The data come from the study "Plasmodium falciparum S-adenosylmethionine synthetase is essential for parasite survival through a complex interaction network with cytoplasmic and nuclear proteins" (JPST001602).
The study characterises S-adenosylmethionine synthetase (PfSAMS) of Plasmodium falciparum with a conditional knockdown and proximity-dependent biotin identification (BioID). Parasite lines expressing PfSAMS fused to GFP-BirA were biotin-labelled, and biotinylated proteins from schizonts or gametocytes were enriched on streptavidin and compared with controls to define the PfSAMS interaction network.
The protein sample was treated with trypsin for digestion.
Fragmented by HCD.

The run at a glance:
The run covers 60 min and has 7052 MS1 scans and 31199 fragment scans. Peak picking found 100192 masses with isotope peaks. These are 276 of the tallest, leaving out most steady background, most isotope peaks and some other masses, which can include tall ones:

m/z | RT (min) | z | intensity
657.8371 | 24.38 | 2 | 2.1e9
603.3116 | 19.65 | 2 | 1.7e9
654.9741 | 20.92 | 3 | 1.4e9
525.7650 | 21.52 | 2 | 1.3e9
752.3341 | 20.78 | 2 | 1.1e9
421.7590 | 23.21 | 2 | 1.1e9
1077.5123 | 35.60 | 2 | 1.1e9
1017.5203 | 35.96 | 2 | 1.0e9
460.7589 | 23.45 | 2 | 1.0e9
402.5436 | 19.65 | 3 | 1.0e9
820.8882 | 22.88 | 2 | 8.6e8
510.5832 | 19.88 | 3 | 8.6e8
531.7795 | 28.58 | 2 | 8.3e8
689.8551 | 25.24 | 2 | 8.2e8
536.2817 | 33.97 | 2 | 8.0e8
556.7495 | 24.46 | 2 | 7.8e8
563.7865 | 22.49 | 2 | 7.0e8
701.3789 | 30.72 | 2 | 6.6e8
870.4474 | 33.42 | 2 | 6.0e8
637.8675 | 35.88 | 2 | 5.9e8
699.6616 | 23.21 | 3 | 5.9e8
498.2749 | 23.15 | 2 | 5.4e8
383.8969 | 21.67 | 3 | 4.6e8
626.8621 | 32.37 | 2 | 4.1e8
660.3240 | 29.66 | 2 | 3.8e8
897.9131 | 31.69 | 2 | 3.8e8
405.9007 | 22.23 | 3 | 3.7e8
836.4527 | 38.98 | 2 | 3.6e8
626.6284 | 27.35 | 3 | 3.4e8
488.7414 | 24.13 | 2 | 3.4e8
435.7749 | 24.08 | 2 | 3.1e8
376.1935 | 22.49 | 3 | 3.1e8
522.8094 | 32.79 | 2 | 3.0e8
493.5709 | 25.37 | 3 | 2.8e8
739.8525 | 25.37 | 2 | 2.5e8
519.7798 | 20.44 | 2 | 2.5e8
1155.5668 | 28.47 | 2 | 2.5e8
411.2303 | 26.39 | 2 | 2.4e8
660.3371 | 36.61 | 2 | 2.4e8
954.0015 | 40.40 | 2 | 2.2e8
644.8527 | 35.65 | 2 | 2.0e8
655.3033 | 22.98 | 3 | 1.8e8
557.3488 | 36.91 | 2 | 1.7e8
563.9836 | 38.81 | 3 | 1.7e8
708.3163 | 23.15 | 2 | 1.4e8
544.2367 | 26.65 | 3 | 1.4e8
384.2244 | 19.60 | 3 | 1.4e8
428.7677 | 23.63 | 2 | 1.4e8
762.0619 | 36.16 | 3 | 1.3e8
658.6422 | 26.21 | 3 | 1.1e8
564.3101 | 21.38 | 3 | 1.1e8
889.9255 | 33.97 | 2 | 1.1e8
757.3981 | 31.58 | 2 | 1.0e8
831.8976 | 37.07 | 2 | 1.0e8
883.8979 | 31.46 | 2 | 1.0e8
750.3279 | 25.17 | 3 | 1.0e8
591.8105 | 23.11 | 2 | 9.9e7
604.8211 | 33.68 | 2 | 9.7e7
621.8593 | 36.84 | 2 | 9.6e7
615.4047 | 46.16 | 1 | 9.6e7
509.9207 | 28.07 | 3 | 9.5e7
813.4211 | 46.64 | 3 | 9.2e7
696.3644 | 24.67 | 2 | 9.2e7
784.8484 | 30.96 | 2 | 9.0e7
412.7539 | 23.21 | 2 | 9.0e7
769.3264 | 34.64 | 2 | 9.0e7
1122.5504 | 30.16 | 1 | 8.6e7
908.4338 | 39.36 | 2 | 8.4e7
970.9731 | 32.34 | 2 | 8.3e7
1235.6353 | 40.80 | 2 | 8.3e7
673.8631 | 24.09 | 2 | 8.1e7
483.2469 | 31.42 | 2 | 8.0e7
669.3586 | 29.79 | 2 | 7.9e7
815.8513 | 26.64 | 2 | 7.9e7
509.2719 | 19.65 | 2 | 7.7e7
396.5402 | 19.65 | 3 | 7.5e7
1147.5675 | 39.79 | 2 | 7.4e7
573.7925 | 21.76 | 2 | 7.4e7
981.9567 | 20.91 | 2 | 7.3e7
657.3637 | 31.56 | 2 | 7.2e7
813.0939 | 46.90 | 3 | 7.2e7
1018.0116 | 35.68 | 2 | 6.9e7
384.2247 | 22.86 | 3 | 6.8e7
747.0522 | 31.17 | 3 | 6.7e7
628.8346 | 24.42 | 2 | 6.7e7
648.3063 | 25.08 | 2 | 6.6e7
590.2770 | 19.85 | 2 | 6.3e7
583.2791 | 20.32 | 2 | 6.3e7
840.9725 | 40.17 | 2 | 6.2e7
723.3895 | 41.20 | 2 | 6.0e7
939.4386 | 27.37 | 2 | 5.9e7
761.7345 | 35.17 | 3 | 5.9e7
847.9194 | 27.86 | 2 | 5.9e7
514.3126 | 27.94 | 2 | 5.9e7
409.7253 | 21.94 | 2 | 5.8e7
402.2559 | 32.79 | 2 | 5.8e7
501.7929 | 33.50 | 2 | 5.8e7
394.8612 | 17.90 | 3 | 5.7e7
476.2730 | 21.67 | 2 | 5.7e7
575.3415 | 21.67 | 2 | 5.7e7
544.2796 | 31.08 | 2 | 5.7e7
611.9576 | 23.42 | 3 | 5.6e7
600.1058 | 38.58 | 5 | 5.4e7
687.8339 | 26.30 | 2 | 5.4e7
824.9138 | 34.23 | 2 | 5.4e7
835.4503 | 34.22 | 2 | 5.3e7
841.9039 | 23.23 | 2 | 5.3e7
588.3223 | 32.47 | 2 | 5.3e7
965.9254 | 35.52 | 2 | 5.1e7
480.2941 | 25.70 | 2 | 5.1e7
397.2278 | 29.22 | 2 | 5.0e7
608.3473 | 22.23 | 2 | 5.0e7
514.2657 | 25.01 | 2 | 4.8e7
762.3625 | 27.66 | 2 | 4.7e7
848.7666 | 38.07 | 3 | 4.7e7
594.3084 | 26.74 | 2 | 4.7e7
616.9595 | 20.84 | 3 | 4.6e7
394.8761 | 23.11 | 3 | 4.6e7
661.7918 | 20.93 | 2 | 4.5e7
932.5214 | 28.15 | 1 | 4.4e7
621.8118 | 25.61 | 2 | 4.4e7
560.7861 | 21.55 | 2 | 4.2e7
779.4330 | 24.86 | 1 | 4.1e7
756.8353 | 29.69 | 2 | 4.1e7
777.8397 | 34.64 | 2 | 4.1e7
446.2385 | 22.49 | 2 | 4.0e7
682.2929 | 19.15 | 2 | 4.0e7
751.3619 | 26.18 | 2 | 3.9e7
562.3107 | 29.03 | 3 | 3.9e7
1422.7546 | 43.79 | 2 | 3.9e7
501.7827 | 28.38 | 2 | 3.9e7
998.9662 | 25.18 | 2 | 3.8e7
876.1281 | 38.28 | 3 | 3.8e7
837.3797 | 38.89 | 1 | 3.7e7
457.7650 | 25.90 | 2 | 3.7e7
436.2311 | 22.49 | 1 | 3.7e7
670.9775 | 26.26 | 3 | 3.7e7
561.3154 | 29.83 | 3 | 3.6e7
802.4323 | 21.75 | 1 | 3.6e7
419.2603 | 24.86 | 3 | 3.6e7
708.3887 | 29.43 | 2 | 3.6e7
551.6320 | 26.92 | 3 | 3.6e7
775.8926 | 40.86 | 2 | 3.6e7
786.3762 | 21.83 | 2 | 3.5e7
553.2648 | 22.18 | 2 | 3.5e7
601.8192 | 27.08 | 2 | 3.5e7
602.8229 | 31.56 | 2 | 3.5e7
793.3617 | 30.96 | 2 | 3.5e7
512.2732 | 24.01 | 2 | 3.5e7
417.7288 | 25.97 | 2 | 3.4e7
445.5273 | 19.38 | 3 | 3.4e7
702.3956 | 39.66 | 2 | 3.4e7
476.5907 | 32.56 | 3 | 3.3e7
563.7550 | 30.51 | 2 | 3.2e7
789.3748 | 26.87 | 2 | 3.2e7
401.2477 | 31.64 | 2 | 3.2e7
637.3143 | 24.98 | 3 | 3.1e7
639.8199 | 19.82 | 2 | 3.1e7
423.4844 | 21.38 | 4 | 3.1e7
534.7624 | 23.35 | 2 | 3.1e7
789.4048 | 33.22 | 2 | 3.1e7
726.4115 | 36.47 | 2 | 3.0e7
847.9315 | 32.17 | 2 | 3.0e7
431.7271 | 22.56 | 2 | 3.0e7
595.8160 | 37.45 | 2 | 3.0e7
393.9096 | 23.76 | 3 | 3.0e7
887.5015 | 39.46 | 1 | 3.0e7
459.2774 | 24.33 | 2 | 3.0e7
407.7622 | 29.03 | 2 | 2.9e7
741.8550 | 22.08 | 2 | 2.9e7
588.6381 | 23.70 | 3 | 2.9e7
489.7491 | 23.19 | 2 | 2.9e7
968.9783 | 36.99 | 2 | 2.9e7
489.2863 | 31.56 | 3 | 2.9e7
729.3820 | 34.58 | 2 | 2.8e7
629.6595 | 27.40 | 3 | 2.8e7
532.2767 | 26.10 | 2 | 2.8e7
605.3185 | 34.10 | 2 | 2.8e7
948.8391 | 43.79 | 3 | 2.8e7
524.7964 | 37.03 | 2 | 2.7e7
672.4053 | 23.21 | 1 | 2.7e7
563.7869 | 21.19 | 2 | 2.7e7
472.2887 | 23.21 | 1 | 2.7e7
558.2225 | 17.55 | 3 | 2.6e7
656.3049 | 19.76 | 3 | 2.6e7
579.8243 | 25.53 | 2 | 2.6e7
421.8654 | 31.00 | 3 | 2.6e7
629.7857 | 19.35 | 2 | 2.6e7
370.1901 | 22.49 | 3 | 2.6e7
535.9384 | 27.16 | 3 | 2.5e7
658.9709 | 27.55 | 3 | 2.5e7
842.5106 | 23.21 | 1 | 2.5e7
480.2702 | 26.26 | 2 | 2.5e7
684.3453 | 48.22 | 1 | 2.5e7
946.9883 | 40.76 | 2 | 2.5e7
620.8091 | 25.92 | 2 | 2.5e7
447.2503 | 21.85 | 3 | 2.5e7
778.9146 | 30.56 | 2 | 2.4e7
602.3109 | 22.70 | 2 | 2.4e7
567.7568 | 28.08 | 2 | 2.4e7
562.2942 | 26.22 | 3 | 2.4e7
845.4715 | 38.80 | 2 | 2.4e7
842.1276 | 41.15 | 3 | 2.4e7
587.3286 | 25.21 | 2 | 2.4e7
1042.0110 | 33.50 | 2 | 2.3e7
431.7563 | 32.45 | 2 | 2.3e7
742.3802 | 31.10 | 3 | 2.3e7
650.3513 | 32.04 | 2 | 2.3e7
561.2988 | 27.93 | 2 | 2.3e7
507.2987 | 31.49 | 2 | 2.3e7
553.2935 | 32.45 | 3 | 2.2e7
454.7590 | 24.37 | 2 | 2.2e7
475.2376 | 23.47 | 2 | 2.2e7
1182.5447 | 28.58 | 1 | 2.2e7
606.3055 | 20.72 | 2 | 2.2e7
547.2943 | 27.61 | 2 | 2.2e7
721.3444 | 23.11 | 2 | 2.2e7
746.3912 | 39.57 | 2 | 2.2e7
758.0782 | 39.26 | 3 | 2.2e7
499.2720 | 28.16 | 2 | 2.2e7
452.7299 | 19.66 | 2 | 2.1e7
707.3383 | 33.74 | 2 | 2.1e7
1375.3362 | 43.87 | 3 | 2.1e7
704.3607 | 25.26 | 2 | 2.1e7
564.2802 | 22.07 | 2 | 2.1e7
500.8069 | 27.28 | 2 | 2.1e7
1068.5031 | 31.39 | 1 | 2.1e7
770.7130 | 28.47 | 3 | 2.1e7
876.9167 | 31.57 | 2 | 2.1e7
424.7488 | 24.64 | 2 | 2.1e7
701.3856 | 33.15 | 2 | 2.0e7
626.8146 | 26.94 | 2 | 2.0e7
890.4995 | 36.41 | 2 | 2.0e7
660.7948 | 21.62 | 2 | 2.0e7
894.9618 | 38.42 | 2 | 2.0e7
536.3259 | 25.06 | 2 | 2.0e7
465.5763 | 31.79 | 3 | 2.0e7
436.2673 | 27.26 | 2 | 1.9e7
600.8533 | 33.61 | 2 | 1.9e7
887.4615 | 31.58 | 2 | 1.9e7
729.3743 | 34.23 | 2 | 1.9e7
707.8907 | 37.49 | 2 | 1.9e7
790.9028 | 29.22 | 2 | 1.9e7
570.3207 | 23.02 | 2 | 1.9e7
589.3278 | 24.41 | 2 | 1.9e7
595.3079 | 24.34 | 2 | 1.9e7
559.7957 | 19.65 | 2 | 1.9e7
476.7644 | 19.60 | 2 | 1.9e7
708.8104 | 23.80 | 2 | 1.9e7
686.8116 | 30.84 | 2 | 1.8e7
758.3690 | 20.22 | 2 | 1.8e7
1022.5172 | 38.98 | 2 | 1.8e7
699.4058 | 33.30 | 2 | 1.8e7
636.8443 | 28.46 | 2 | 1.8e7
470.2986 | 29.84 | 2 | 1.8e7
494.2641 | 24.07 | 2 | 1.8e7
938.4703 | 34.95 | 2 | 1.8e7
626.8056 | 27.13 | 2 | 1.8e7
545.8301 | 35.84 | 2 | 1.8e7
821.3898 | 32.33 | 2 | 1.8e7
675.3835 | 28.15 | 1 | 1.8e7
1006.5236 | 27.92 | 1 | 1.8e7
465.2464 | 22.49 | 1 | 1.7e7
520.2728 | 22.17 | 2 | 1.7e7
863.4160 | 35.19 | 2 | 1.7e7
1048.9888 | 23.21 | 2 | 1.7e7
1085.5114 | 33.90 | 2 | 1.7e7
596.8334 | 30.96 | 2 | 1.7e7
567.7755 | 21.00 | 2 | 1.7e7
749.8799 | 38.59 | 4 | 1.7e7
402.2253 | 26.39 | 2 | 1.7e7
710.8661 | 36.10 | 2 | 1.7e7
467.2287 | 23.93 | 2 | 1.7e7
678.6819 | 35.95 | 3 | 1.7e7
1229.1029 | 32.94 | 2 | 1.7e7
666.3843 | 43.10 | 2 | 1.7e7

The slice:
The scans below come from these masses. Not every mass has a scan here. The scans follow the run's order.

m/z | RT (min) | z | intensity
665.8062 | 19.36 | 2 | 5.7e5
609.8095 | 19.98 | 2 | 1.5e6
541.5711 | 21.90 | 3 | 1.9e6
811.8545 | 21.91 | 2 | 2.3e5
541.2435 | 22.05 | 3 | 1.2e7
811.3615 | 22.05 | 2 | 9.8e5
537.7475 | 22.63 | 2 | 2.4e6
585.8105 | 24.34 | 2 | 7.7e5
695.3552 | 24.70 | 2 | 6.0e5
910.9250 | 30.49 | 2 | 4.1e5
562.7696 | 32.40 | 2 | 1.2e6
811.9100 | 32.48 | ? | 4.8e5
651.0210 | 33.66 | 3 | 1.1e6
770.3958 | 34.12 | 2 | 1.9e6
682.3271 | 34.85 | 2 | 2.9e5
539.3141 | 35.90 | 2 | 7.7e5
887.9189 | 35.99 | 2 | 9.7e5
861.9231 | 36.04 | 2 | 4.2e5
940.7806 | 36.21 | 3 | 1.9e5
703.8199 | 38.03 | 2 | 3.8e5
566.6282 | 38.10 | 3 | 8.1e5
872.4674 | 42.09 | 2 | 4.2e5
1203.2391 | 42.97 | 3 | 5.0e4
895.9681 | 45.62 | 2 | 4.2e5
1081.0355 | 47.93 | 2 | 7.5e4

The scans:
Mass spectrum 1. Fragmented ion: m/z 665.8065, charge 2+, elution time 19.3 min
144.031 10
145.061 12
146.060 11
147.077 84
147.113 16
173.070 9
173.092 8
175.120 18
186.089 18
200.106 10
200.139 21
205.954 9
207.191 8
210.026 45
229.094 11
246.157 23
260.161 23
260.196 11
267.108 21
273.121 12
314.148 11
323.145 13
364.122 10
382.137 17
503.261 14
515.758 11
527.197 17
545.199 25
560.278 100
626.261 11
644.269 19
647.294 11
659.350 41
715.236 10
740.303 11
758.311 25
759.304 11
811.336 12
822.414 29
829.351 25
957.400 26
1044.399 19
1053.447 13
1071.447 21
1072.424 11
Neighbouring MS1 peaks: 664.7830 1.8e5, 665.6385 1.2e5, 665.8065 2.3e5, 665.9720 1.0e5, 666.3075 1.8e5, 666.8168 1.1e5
Assigned peaks: 147.08 -> y1, 260.16 -> y2, 267.11 -> b2, 382.14 -> b3, 545.20 -> b4, 644.27 -> b5, 758.31 -> b6, 829.35 -> b7, 957.40 -> b8, 1071.45 -> b9, 364.12 -> b3-H2O, 527.20 -> b4-H2O, 626.26 -> b5-H2O, 740.30 -> b6-H2O, 811.34 -> b7-H2O, 1053.45 -> b9-H2O, 186.09 -> int. NA, 314.15 -> int. NAQ
ID: EHDYVNAQNIQ
Estimated confidence: confident

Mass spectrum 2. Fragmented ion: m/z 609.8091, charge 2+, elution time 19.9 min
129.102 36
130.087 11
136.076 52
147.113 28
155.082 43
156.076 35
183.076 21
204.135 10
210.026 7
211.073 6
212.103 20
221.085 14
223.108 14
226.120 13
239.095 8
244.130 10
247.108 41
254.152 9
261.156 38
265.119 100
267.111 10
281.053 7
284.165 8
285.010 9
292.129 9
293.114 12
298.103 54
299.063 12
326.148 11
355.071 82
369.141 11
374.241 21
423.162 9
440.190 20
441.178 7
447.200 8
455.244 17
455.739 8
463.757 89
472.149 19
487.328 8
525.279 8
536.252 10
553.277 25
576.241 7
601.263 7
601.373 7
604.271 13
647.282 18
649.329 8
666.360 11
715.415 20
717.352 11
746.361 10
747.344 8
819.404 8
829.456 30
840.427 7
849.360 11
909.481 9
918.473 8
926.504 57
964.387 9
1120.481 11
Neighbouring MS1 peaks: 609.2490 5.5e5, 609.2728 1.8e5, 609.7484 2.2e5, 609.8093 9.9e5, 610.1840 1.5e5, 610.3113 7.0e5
Assigned peaks: 147.11 -> y1, 261.16 -> y2, 374.24 -> y3, 487.33 -> y4, 601.37 -> y5, 715.42 -> y6, 829.46 -> y7, 926.50 -> y8, 463.76 -> y8++, 293.11 -> b2, 129.10 -> y1-H2O, 130.09 -> y1-NH3, 244.13 -> y2-NH3, 909.48 -> y8-NH3, 455.24 -> y8-NH3++, 265.12 -> a2, 212.10 -> int. PN, 326.15 -> int. PNN, 440.19 -> int. PNNN, 553.28 -> int. PNNNI, 666.36 -> int. PNNNII, 136.08 -> Imm-Y
ID: EYPNNNIINK
Estimated confidence: confident

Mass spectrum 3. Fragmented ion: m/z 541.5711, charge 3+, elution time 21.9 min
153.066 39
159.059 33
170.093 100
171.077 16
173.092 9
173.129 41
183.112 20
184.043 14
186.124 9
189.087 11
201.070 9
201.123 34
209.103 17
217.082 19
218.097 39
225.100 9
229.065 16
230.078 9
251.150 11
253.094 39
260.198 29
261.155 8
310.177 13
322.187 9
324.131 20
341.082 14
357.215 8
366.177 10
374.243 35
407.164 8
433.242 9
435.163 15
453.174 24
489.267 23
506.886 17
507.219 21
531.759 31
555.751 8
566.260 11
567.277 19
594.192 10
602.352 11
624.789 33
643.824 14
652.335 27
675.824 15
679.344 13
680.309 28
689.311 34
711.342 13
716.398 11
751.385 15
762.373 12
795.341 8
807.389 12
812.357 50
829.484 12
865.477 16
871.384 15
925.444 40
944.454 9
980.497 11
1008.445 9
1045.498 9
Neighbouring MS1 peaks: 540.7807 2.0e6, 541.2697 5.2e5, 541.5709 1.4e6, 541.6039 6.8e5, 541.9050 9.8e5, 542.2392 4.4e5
Assigned peaks: 260.20 -> y2, 374.24 -> y3, 489.27 -> y4, 652.34 -> y5, 812.36 -> y6, 925.44 -> y7, 531.76 -> y8++, 567.28 -> y9++, 624.79 -> y10++, 689.31 -> y11++, 357.22 -> y3-NH3, 795.34 -> y6-NH3, 1045.50 -> y8-NH3, 680.31 -> y11-H2O++, 229.07 -> b2-NH3, 218.10 -> a2, 322.19 -> int. AHI, 324.13 -> int. DAH, 453.17 -> int. EDAH
ID: NMEDAHIC(cam)YN(deam)NLK
Estimated confidence: probable

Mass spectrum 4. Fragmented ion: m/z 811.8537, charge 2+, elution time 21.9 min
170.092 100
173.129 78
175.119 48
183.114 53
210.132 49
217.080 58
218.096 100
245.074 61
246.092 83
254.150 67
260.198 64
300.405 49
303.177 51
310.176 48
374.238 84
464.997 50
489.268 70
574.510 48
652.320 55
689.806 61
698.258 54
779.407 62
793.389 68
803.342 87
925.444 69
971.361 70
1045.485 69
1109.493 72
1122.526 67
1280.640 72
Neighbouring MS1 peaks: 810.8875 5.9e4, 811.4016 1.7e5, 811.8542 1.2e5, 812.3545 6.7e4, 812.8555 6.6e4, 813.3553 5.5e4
The same neutral mass as scan 3, at another charge and at about the same time. Recurring here: that scan's y2, y3, y4, y5 and y7.
Assigned peaks: 260.20 -> y2, 374.24 -> y3, 489.27 -> y4, 652.32 -> y5, 925.44 -> y7, 246.09 -> b2, 698.26 -> b6, 971.36 -> b8, 1045.49 -> y8-NH3, 218.10 -> a2, 803.34 -> precursor-NH3++
ID: NMEDAHIC(cam)YN(deam)NLK
Estimated confidence: likely
Other possibilities: NMEDAHIC(cam)YNN(deam)LK [unlikely]

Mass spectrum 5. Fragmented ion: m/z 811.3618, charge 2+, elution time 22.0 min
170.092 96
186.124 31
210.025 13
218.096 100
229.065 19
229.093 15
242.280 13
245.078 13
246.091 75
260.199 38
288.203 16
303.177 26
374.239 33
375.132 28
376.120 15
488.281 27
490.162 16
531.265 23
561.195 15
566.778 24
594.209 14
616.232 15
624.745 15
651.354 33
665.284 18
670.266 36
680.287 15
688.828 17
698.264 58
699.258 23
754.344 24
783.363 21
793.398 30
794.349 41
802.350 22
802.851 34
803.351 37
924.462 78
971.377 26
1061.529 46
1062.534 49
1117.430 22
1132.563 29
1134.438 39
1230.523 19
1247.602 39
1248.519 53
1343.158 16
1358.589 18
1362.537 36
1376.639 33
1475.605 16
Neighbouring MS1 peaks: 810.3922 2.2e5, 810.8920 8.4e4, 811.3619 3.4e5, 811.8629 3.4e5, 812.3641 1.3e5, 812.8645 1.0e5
Compared with scan 3, the neutral mass is about 0.98 Da lighter. Shared peaks include that scan's y2 and y3. Moved by the same mass, divided by the ion's charge: scan 3's y4 to 488.28, y5 to 651.35, y7 to 924.46, y8++ to 531.27, y9++ to 566.78.
Assigned peaks: 260.20 -> y2, 374.24 -> y3, 488.28 -> y4, 651.35 -> y5, 924.46 -> y7, 1061.53 -> y8, 531.27 -> y8++, 1132.56 -> y9, 566.78 -> y9++, 1247.60 -> y10, 1376.64 -> y11, 688.83 -> y11++, 754.34 -> y12++, 246.09 -> b2, 375.13 -> b3, 490.16 -> b4, 561.20 -> b5, 698.26 -> b6, 971.38 -> b8, 1134.44 -> b9, 624.75 -> b10++, 1362.54 -> b11, 1475.61 -> b12, 794.35 -> y6-NH3, 1358.59 -> y11-H2O, 229.07 -> b2-NH3, 1117.43 -> b9-NH3, 616.23 -> b10-NH3++, 218.10 -> a2, 670.27 -> a6, 802.35 -> precursor-H2O++, 802.85 -> precursor-NH3++, 229.09 -> int. NN, 245.08 -> int. ED, 376.12 -> int. MED, 803.35 -> precursor-NH3++ isotope, 1062.53 -> y8 isotope
ID: NMEDAHIC(cam)YNNLK
Estimated confidence: confident

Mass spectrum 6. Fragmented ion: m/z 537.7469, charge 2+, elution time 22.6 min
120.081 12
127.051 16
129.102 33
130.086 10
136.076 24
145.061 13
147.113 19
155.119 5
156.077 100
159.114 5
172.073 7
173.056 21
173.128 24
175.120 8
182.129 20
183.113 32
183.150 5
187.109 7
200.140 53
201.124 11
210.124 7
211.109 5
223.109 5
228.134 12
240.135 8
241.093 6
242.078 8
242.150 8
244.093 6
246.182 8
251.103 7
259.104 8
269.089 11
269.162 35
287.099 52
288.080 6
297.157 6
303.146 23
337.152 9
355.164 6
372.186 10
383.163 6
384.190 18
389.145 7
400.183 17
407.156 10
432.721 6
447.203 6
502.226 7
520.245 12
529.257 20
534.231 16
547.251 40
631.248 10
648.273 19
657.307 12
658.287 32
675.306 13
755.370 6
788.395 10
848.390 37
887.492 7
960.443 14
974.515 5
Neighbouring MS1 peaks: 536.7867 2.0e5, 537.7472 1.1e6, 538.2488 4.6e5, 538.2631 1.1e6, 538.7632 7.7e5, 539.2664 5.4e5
Assigned peaks: none
ID: unassigned

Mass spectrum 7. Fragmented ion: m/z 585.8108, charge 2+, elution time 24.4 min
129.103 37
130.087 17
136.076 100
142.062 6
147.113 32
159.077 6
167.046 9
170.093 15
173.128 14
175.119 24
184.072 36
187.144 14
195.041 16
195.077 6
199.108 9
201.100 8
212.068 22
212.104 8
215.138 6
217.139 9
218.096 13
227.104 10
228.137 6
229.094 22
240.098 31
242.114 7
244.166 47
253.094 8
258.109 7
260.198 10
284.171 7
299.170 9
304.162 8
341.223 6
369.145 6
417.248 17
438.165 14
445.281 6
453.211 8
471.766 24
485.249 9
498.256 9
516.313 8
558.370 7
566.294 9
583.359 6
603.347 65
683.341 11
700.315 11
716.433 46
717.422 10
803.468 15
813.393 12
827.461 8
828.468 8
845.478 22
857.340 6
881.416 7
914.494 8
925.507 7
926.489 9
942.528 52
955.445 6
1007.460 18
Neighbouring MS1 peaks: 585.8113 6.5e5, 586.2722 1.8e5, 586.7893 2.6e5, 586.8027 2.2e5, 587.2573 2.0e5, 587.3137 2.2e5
Assigned peaks: 147.11 -> y1, 260.20 -> y2, 445.28 -> y4, 558.37 -> y5, 716.43 -> y7, 845.48 -> y8, 942.53 -> y9, 471.77 -> y9++, 229.09 -> b2, 129.10 -> y1-H2O, 130.09 -> y1-NH3, 827.46 -> y8-H2O, 925.51 -> y9-NH3, 212.07 -> b2-NH3, 438.17 -> b4-NH3, 201.10 -> a2, 299.17 -> int. ALN, 498.26 -> int. PESAL, 828.47 -> y8-H2O isotope
ID: NNPESALNAIK
Estimated confidence: confident

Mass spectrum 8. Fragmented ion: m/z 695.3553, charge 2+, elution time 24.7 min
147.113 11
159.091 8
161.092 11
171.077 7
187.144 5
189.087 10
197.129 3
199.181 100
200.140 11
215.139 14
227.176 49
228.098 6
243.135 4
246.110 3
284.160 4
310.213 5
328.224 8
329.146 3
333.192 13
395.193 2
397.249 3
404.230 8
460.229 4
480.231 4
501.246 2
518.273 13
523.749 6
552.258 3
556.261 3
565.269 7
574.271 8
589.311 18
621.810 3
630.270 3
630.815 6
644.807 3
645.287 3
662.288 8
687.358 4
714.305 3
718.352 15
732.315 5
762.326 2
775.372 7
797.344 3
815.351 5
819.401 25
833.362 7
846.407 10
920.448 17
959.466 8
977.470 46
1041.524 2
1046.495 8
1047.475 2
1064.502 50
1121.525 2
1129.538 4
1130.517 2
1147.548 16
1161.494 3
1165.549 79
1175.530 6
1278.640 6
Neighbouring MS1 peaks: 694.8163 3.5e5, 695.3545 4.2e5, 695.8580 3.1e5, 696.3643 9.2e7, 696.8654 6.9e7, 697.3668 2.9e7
Assigned peaks: 460.23 -> y4, 662.29 -> y6, 775.37 -> y7, 846.41 -> y8, 243.14 -> b2, 215.14 -> a2
ID: EISTLALSDGNNR
Estimated confidence: probable

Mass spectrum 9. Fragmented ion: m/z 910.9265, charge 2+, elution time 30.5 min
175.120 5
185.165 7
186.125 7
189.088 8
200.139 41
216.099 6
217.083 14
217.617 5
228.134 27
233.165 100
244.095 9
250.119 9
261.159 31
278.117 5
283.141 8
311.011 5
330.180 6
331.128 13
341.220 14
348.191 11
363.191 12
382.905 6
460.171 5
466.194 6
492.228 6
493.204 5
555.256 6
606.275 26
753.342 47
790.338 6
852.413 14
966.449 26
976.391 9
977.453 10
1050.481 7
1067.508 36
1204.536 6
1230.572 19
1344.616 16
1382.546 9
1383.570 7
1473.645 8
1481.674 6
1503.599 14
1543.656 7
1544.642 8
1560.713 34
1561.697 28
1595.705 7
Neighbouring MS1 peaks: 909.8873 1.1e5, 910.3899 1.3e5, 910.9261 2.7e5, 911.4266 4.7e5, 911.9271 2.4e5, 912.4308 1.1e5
Assigned peaks: 363.19 -> y3, 492.23 -> y4, 606.28 -> y5, 753.34 -> y6, 852.41 -> y7, 966.45 -> y8, 1067.51 -> y9, 1230.57 -> y10, 1344.62 -> y11, 1473.65 -> y12, 261.16 -> b2, 348.19 -> b3, 1543.66 -> y13-NH3, 330.18 -> b3-H2O, 1050.48 -> b9-H2O, 233.17 -> a2, 189.09 -> int. SE-CO, 216.10 -> int. TN, 217.08 -> int. SE, 244.10 -> int. EN, 250.12 -> int. NY-CO, 278.12 -> int. NY, 331.13 -> int. SEN, 460.17 -> int. NETD, 493.20 -> int. NYTN
ID: FISENYTNVFNETDK
Estimated confidence: confident

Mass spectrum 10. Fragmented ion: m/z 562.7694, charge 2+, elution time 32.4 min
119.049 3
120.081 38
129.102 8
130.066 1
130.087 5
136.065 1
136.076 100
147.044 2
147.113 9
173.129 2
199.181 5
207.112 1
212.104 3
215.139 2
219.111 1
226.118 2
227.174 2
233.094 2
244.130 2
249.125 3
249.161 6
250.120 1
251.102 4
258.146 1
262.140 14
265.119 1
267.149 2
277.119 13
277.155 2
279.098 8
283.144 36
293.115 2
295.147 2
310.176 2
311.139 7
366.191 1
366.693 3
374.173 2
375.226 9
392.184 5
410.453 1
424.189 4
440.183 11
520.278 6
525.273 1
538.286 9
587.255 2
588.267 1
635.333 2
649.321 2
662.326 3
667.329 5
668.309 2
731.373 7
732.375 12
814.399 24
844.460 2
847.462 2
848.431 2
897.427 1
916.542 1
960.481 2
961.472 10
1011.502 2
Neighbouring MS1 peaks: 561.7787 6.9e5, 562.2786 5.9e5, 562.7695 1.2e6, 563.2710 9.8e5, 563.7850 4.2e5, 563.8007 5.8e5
Assigned peaks: 147.11 -> y1, 262.14 -> y2, 375.23 -> y3, 538.29 -> y4, 667.33 -> y5, 814.40 -> y6, 961.47 -> y7, 311.14 -> b2, 587.26 -> b4, 129.10 -> y1-H2O, 130.09 -> y1-NH3, 244.13 -> y2-H2O, 520.28 -> y4-H2O, 649.32 -> y5-H2O, 283.14 -> a2, 249.13 -> int. FE-CO, 249.16 -> int. YI-CO, 265.12 -> int. EY-CO, 267.15 -> int. FF-CO, 277.12 -> int. FE, 277.16 -> int. YI, 293.12 -> int. EY, 295.15 -> int. FF, 392.18 -> int. YID, 424.19 -> int. FFE, 440.18 -> int. FEY, 120.08 -> Imm-F, 136.08 -> Imm-Y
ID: YFFEYIDK
Estimated confidence: confident

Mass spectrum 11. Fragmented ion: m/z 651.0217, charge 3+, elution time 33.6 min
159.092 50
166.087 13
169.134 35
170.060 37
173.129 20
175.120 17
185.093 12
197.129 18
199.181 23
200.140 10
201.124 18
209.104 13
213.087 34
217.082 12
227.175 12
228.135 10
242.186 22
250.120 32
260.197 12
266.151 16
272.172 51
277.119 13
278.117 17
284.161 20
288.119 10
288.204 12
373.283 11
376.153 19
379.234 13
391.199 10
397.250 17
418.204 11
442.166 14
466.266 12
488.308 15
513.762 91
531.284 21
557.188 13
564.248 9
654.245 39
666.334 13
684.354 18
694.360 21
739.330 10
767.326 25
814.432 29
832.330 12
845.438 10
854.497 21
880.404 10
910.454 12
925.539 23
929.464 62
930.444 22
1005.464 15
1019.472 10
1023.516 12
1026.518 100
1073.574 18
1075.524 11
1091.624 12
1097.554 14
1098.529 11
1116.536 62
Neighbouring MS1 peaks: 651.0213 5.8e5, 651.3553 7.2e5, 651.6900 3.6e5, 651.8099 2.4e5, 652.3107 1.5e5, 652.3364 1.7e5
Assigned peaks: 260.20 -> y2, 373.28 -> y3, 488.31 -> y4, 814.43 -> y6, 929.46 -> y7, 1026.52 -> y8, 513.76 -> y8++, 1097.55 -> y9, 242.19 -> b2, 854.50 -> b8, 925.54 -> b9, 266.15 -> int. PVS-H2O, 284.16 -> int. PVS, 288.12 -> int. SEA, 376.15 -> int. PDY, 557.19 -> int. DYYD, 654.25 -> int. PDYYD, 767.33 -> int. PDYYDI
ID: LKPVSLSEAPDYYDIIK
Estimated confidence: confident

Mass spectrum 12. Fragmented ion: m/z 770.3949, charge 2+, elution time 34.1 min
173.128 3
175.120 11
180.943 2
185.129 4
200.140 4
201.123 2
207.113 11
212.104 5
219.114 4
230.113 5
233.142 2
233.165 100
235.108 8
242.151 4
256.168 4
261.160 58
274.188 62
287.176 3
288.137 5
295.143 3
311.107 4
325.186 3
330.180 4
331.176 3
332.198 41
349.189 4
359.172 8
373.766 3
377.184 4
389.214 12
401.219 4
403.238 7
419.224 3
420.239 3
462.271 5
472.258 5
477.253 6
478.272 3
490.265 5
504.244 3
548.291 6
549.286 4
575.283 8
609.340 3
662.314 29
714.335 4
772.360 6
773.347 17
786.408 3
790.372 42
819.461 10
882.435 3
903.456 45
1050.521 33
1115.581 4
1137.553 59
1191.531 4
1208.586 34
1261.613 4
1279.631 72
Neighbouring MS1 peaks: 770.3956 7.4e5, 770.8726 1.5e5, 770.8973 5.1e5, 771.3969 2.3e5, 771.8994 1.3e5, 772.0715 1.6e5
Assigned peaks: 175.12 -> y1, 274.19 -> y2, 389.21 -> y3, 504.24 -> y4, 575.28 -> y5, 662.31 -> y6, 790.37 -> y7, 903.46 -> y8, 1050.52 -> y9, 1137.55 -> y10, 1208.59 -> y11, 1279.63 -> y12, 261.16 -> b2, 332.20 -> b3, 403.24 -> b4, 490.27 -> b5, 772.36 -> y7-H2O, 773.35 -> y7-NH3, 1261.61 -> y12-H2O, 472.26 -> b5-H2O, 233.17 -> a2, 462.27 -> a5, 185.13 -> int. IA, 207.11 -> int. SF-CO, 212.10 -> int. AAS-H2O, 230.11 -> int. AAS, 235.11 -> int. SF, 242.15 -> int. IQ, 256.17 -> int. IAA, 377.18 -> int. AASF
ID: FIAASFIQSADDVR
Estimated confidence: confident

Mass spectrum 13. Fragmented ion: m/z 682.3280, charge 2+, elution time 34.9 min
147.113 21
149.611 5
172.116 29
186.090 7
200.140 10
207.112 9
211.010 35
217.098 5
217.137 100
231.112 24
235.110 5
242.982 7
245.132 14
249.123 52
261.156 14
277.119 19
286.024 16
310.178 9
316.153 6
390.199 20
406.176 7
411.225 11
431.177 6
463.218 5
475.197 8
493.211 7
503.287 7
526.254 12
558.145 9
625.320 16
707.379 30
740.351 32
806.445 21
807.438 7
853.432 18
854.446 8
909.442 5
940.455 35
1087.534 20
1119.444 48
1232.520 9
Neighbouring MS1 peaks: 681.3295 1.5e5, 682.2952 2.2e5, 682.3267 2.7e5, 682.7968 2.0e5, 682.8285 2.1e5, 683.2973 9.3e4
Assigned peaks: 147.11 -> y1, 310.18 -> y2, 411.23 -> y3, 526.25 -> y4, 625.32 -> y5, 740.35 -> y6, 853.43 -> y7, 940.46 -> y8, 1087.53 -> y9, 277.12 -> b2, 406.18 -> b3-H2O, 493.21 -> b4-H2O, 249.12 -> a2, 316.15 -> int. SLD, 431.18 -> int. DVDT, 463.22 -> int. FSLD
ID: EFFSLDVDTYK
Estimated confidence: confident

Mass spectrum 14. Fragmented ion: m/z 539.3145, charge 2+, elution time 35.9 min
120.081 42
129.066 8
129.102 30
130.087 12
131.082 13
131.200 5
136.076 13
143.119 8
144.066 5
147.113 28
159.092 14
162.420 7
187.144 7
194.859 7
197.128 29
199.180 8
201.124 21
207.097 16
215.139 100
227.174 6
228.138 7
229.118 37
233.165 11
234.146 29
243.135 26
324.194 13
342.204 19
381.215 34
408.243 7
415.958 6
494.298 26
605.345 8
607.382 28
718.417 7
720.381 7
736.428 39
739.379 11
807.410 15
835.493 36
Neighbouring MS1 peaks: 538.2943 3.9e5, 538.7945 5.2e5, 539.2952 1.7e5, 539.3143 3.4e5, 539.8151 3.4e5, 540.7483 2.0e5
Assigned peaks: 147.11 -> y1, 234.15 -> y2, 381.22 -> y3, 494.30 -> y4, 607.38 -> y5, 736.43 -> y6, 835.49 -> y7, 243.14 -> b2, 342.20 -> b3, 129.10 -> y1-H2O, 130.09 -> y1-NH3, 718.42 -> y6-H2O, 324.19 -> b3-H2O, 215.14 -> a2, 199.18 -> int. IL-CO, 201.12 -> int. VE-CO, 227.17 -> int. IL, 229.12 -> int. VE, 120.08 -> Imm-F
ID: EIVEILFSK
Estimated confidence: confident

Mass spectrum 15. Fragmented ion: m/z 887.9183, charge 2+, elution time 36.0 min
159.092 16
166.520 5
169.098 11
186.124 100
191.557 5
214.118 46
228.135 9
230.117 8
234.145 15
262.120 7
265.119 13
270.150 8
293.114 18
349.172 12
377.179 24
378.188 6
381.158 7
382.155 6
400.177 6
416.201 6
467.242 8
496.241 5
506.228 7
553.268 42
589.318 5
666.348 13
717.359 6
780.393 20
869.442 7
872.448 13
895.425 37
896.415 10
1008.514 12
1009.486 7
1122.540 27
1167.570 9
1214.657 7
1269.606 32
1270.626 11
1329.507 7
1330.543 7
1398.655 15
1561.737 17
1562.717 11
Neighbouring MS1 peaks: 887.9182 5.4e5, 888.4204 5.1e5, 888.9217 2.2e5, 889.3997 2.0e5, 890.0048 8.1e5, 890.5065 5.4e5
Assigned peaks: 234.15 -> y2, 349.17 -> y3, 496.24 -> y4, 553.27 -> y5, 666.35 -> y6, 780.39 -> y7, 895.43 -> y8, 1008.51 -> y9, 1122.54 -> y10, 1269.61 -> y11, 1398.66 -> y12, 1561.74 -> y13, 214.12 -> b2, 377.18 -> b3, 506.23 -> b4, 186.12 -> a2, 228.14 -> int. NI, 262.12 -> int. FN, 265.12 -> int. YE-CO, 293.11 -> int. YE
ID: NVYEFNIDNIGFDSK
Estimated confidence: confident

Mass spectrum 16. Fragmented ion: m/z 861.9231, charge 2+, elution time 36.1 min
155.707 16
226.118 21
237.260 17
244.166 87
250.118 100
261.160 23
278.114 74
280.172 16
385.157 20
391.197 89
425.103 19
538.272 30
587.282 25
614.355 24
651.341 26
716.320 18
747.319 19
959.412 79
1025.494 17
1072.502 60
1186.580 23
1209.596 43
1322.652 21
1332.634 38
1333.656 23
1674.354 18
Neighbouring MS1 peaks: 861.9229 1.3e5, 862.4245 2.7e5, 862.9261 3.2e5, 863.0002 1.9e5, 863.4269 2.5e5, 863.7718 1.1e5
Assigned peaks: 587.28 -> y4, 716.32 -> y5, 959.41 -> y8, 1072.50 -> y9, 1332.63 -> y11, 278.11 -> b2, 391.20 -> b3, 538.27 -> b4, 651.34 -> b5, 250.12 -> a2, 261.16 -> int. IF
ID: NYIFIIGGEEYNYK
Estimated confidence: confident

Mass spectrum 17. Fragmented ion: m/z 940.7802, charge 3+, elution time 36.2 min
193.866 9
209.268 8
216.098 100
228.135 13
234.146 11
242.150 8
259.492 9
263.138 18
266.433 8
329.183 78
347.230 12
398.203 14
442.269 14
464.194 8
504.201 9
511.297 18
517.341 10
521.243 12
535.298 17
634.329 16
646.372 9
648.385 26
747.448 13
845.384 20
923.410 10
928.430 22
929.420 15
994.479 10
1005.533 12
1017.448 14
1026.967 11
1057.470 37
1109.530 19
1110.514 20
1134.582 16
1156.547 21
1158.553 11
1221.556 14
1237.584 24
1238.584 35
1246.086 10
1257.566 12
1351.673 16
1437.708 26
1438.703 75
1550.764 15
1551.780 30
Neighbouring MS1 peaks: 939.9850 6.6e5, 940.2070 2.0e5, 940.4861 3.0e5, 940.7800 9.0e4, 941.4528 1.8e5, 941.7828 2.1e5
Assigned peaks: 521.24 -> y4, 634.33 -> y5, 928.43 -> y7, 1057.47 -> y8, 1156.55 -> y9, 1257.57 -> y10, 535.30 -> b5, 648.39 -> b6, 747.45 -> b7, 1005.53 -> b9, 1134.58 -> b10
ID: LGNIHIVEEENSNNTVEYMLNEMK
Estimated confidence: probable

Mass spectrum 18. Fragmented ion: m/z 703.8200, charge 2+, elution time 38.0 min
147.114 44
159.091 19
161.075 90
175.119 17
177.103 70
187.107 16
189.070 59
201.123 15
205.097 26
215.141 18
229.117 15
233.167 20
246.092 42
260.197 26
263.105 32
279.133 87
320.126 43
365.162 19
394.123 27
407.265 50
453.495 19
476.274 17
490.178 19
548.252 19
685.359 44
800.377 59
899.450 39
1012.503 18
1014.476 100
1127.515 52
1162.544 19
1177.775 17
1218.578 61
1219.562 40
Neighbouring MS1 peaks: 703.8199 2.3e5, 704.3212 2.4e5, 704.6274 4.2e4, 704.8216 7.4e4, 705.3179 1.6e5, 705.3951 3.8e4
Assigned peaks: 147.11 -> y1, 260.20 -> y2, 407.27 -> y3, 685.36 -> y5, 800.38 -> y6, 899.45 -> y7, 1014.48 -> y8, 1218.58 -> y10, 189.07 -> b2, 246.09 -> b3, 490.18 -> b5-H2O, 161.08 -> a2, 177.10 -> int. GF-CO, 205.10 -> int. GF, 263.11 -> int. FD, 320.13 -> int. GFD, 394.12 -> int. DYD
ID: GMGFDVDYDFLK
Estimated confidence: confident

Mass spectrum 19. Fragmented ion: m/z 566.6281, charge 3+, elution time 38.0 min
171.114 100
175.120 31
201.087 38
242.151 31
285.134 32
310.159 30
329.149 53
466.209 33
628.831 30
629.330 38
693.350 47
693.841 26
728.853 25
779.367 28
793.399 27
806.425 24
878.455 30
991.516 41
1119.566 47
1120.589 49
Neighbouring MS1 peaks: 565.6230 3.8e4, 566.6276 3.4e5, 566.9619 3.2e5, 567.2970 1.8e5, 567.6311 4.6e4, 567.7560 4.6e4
Assigned peaks: 329.15 -> y2, 466.21 -> y3, 806.43 -> y6, 628.83 -> y10++, 693.35 -> y11++, 171.11 -> b2, 242.15 -> b3, 201.09 -> int. AE, 285.13 -> int. HF, 629.33 -> y10++ isotope
ID: LGAAEIEHALVQHFY
Estimated confidence: confident

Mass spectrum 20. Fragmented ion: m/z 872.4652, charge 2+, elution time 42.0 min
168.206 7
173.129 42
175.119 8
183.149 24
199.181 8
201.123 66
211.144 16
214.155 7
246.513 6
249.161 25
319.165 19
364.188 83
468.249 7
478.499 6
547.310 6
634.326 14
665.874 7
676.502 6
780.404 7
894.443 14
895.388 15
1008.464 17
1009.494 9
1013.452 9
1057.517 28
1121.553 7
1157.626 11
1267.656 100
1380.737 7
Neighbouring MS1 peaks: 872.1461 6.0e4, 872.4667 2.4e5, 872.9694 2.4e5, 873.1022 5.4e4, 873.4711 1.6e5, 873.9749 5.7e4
Assigned peaks: 780.40 -> y6, 894.44 -> y7, 1057.52 -> y8, 1267.66 -> y10, 634.33 -> y10++, 1380.74 -> y11, 201.12 -> b2, 364.19 -> b3, 173.13 -> a2, 183.15 -> int. IP-CO, 211.14 -> int. IP
ID: SIYIPIYNYEDLIK
Estimated confidence: probable

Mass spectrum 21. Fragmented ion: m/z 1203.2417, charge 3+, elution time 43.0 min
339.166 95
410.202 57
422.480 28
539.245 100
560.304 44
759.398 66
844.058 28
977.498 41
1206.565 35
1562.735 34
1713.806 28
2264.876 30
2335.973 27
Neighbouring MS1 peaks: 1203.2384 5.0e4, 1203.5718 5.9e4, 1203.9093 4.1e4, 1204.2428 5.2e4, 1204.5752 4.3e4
Assigned peaks: 560.30 -> y5, 759.40 -> y7, 977.50 -> y9, 1206.57 -> y11, 1562.74 -> y14, 339.17 -> b3, 410.20 -> b4, 539.25 -> b5
ID: (pyro)-QVQAEMGQIDSDKDGFISLNELNDAFAQNLDAK
Estimated confidence: probable

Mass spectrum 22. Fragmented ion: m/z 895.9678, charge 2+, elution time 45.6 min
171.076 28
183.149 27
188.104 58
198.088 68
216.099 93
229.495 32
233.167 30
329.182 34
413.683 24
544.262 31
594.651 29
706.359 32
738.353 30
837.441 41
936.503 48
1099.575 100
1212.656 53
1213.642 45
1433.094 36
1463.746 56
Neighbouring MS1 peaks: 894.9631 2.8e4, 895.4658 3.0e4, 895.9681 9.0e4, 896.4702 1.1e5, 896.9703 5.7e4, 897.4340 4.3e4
Assigned peaks: 837.44 -> y7, 936.50 -> y8, 1099.58 -> y9, 1212.66 -> y10, 216.10 -> b2, 329.18 -> b3, 198.09 -> b2-H2O, 188.10 -> a2
ID: NTISYLYVVVDETFK
Estimated confidence: confident

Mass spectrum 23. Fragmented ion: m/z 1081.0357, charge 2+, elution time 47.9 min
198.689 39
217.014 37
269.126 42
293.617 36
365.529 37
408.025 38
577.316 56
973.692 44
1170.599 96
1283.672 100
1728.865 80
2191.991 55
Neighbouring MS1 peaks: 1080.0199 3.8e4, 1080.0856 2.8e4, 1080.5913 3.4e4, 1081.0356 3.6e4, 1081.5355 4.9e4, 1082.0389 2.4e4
Assigned peaks: 577.32 -> y5, 1170.60 -> y10, 1283.67 -> y11, 269.13 -> b4-H2O
ID: AGTGFSDEILSTLYETLSEK
Estimated confidence: possible

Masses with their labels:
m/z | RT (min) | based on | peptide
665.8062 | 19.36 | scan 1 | EHDYVNAQNIQ
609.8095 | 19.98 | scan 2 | EYPNNNIINK
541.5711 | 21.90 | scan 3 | NMEDAHIC(cam)YN(deam)NLK
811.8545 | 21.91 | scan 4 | NMEDAHIC(cam)YN(deam)NLK (site uncertain)
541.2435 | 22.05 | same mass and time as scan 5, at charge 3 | NMEDAHIC(cam)YNNLK
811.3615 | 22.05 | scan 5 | NMEDAHIC(cam)YNNLK
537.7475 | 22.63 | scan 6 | unknown
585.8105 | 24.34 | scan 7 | NNPESALNAIK
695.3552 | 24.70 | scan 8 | EISTLALSDGNNR
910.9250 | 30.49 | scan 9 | FISENYTNVFNETDK
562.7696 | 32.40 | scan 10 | YFFEYIDK
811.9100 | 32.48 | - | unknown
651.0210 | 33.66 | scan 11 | LKPVSLSEAPDYYDIIK
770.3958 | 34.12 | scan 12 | FIAASFIQSADDVR
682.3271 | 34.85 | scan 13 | EFFSLDVDTYK
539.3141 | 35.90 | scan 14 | EIVEILFSK
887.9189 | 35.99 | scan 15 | NVYEFNIDNIGFDSK
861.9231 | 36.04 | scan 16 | NYIFIIGGEEYNYK
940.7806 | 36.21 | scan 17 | LGNIHIVEEENSNNTVEYMLNEMK
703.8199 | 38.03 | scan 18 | GMGFDVDYDFLK
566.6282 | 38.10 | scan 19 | LGAAEIEHALVQHFY
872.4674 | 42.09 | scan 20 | SIYIPIYNYEDLIK
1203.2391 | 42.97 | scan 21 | (pyro)-QVQAEMGQIDSDKDGFISLNELNDAFAQNLDAK
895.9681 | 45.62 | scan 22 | NTISYLYVVVDETFK
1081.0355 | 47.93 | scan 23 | AGTGFSDEILSTLYETLSEK (uncertain)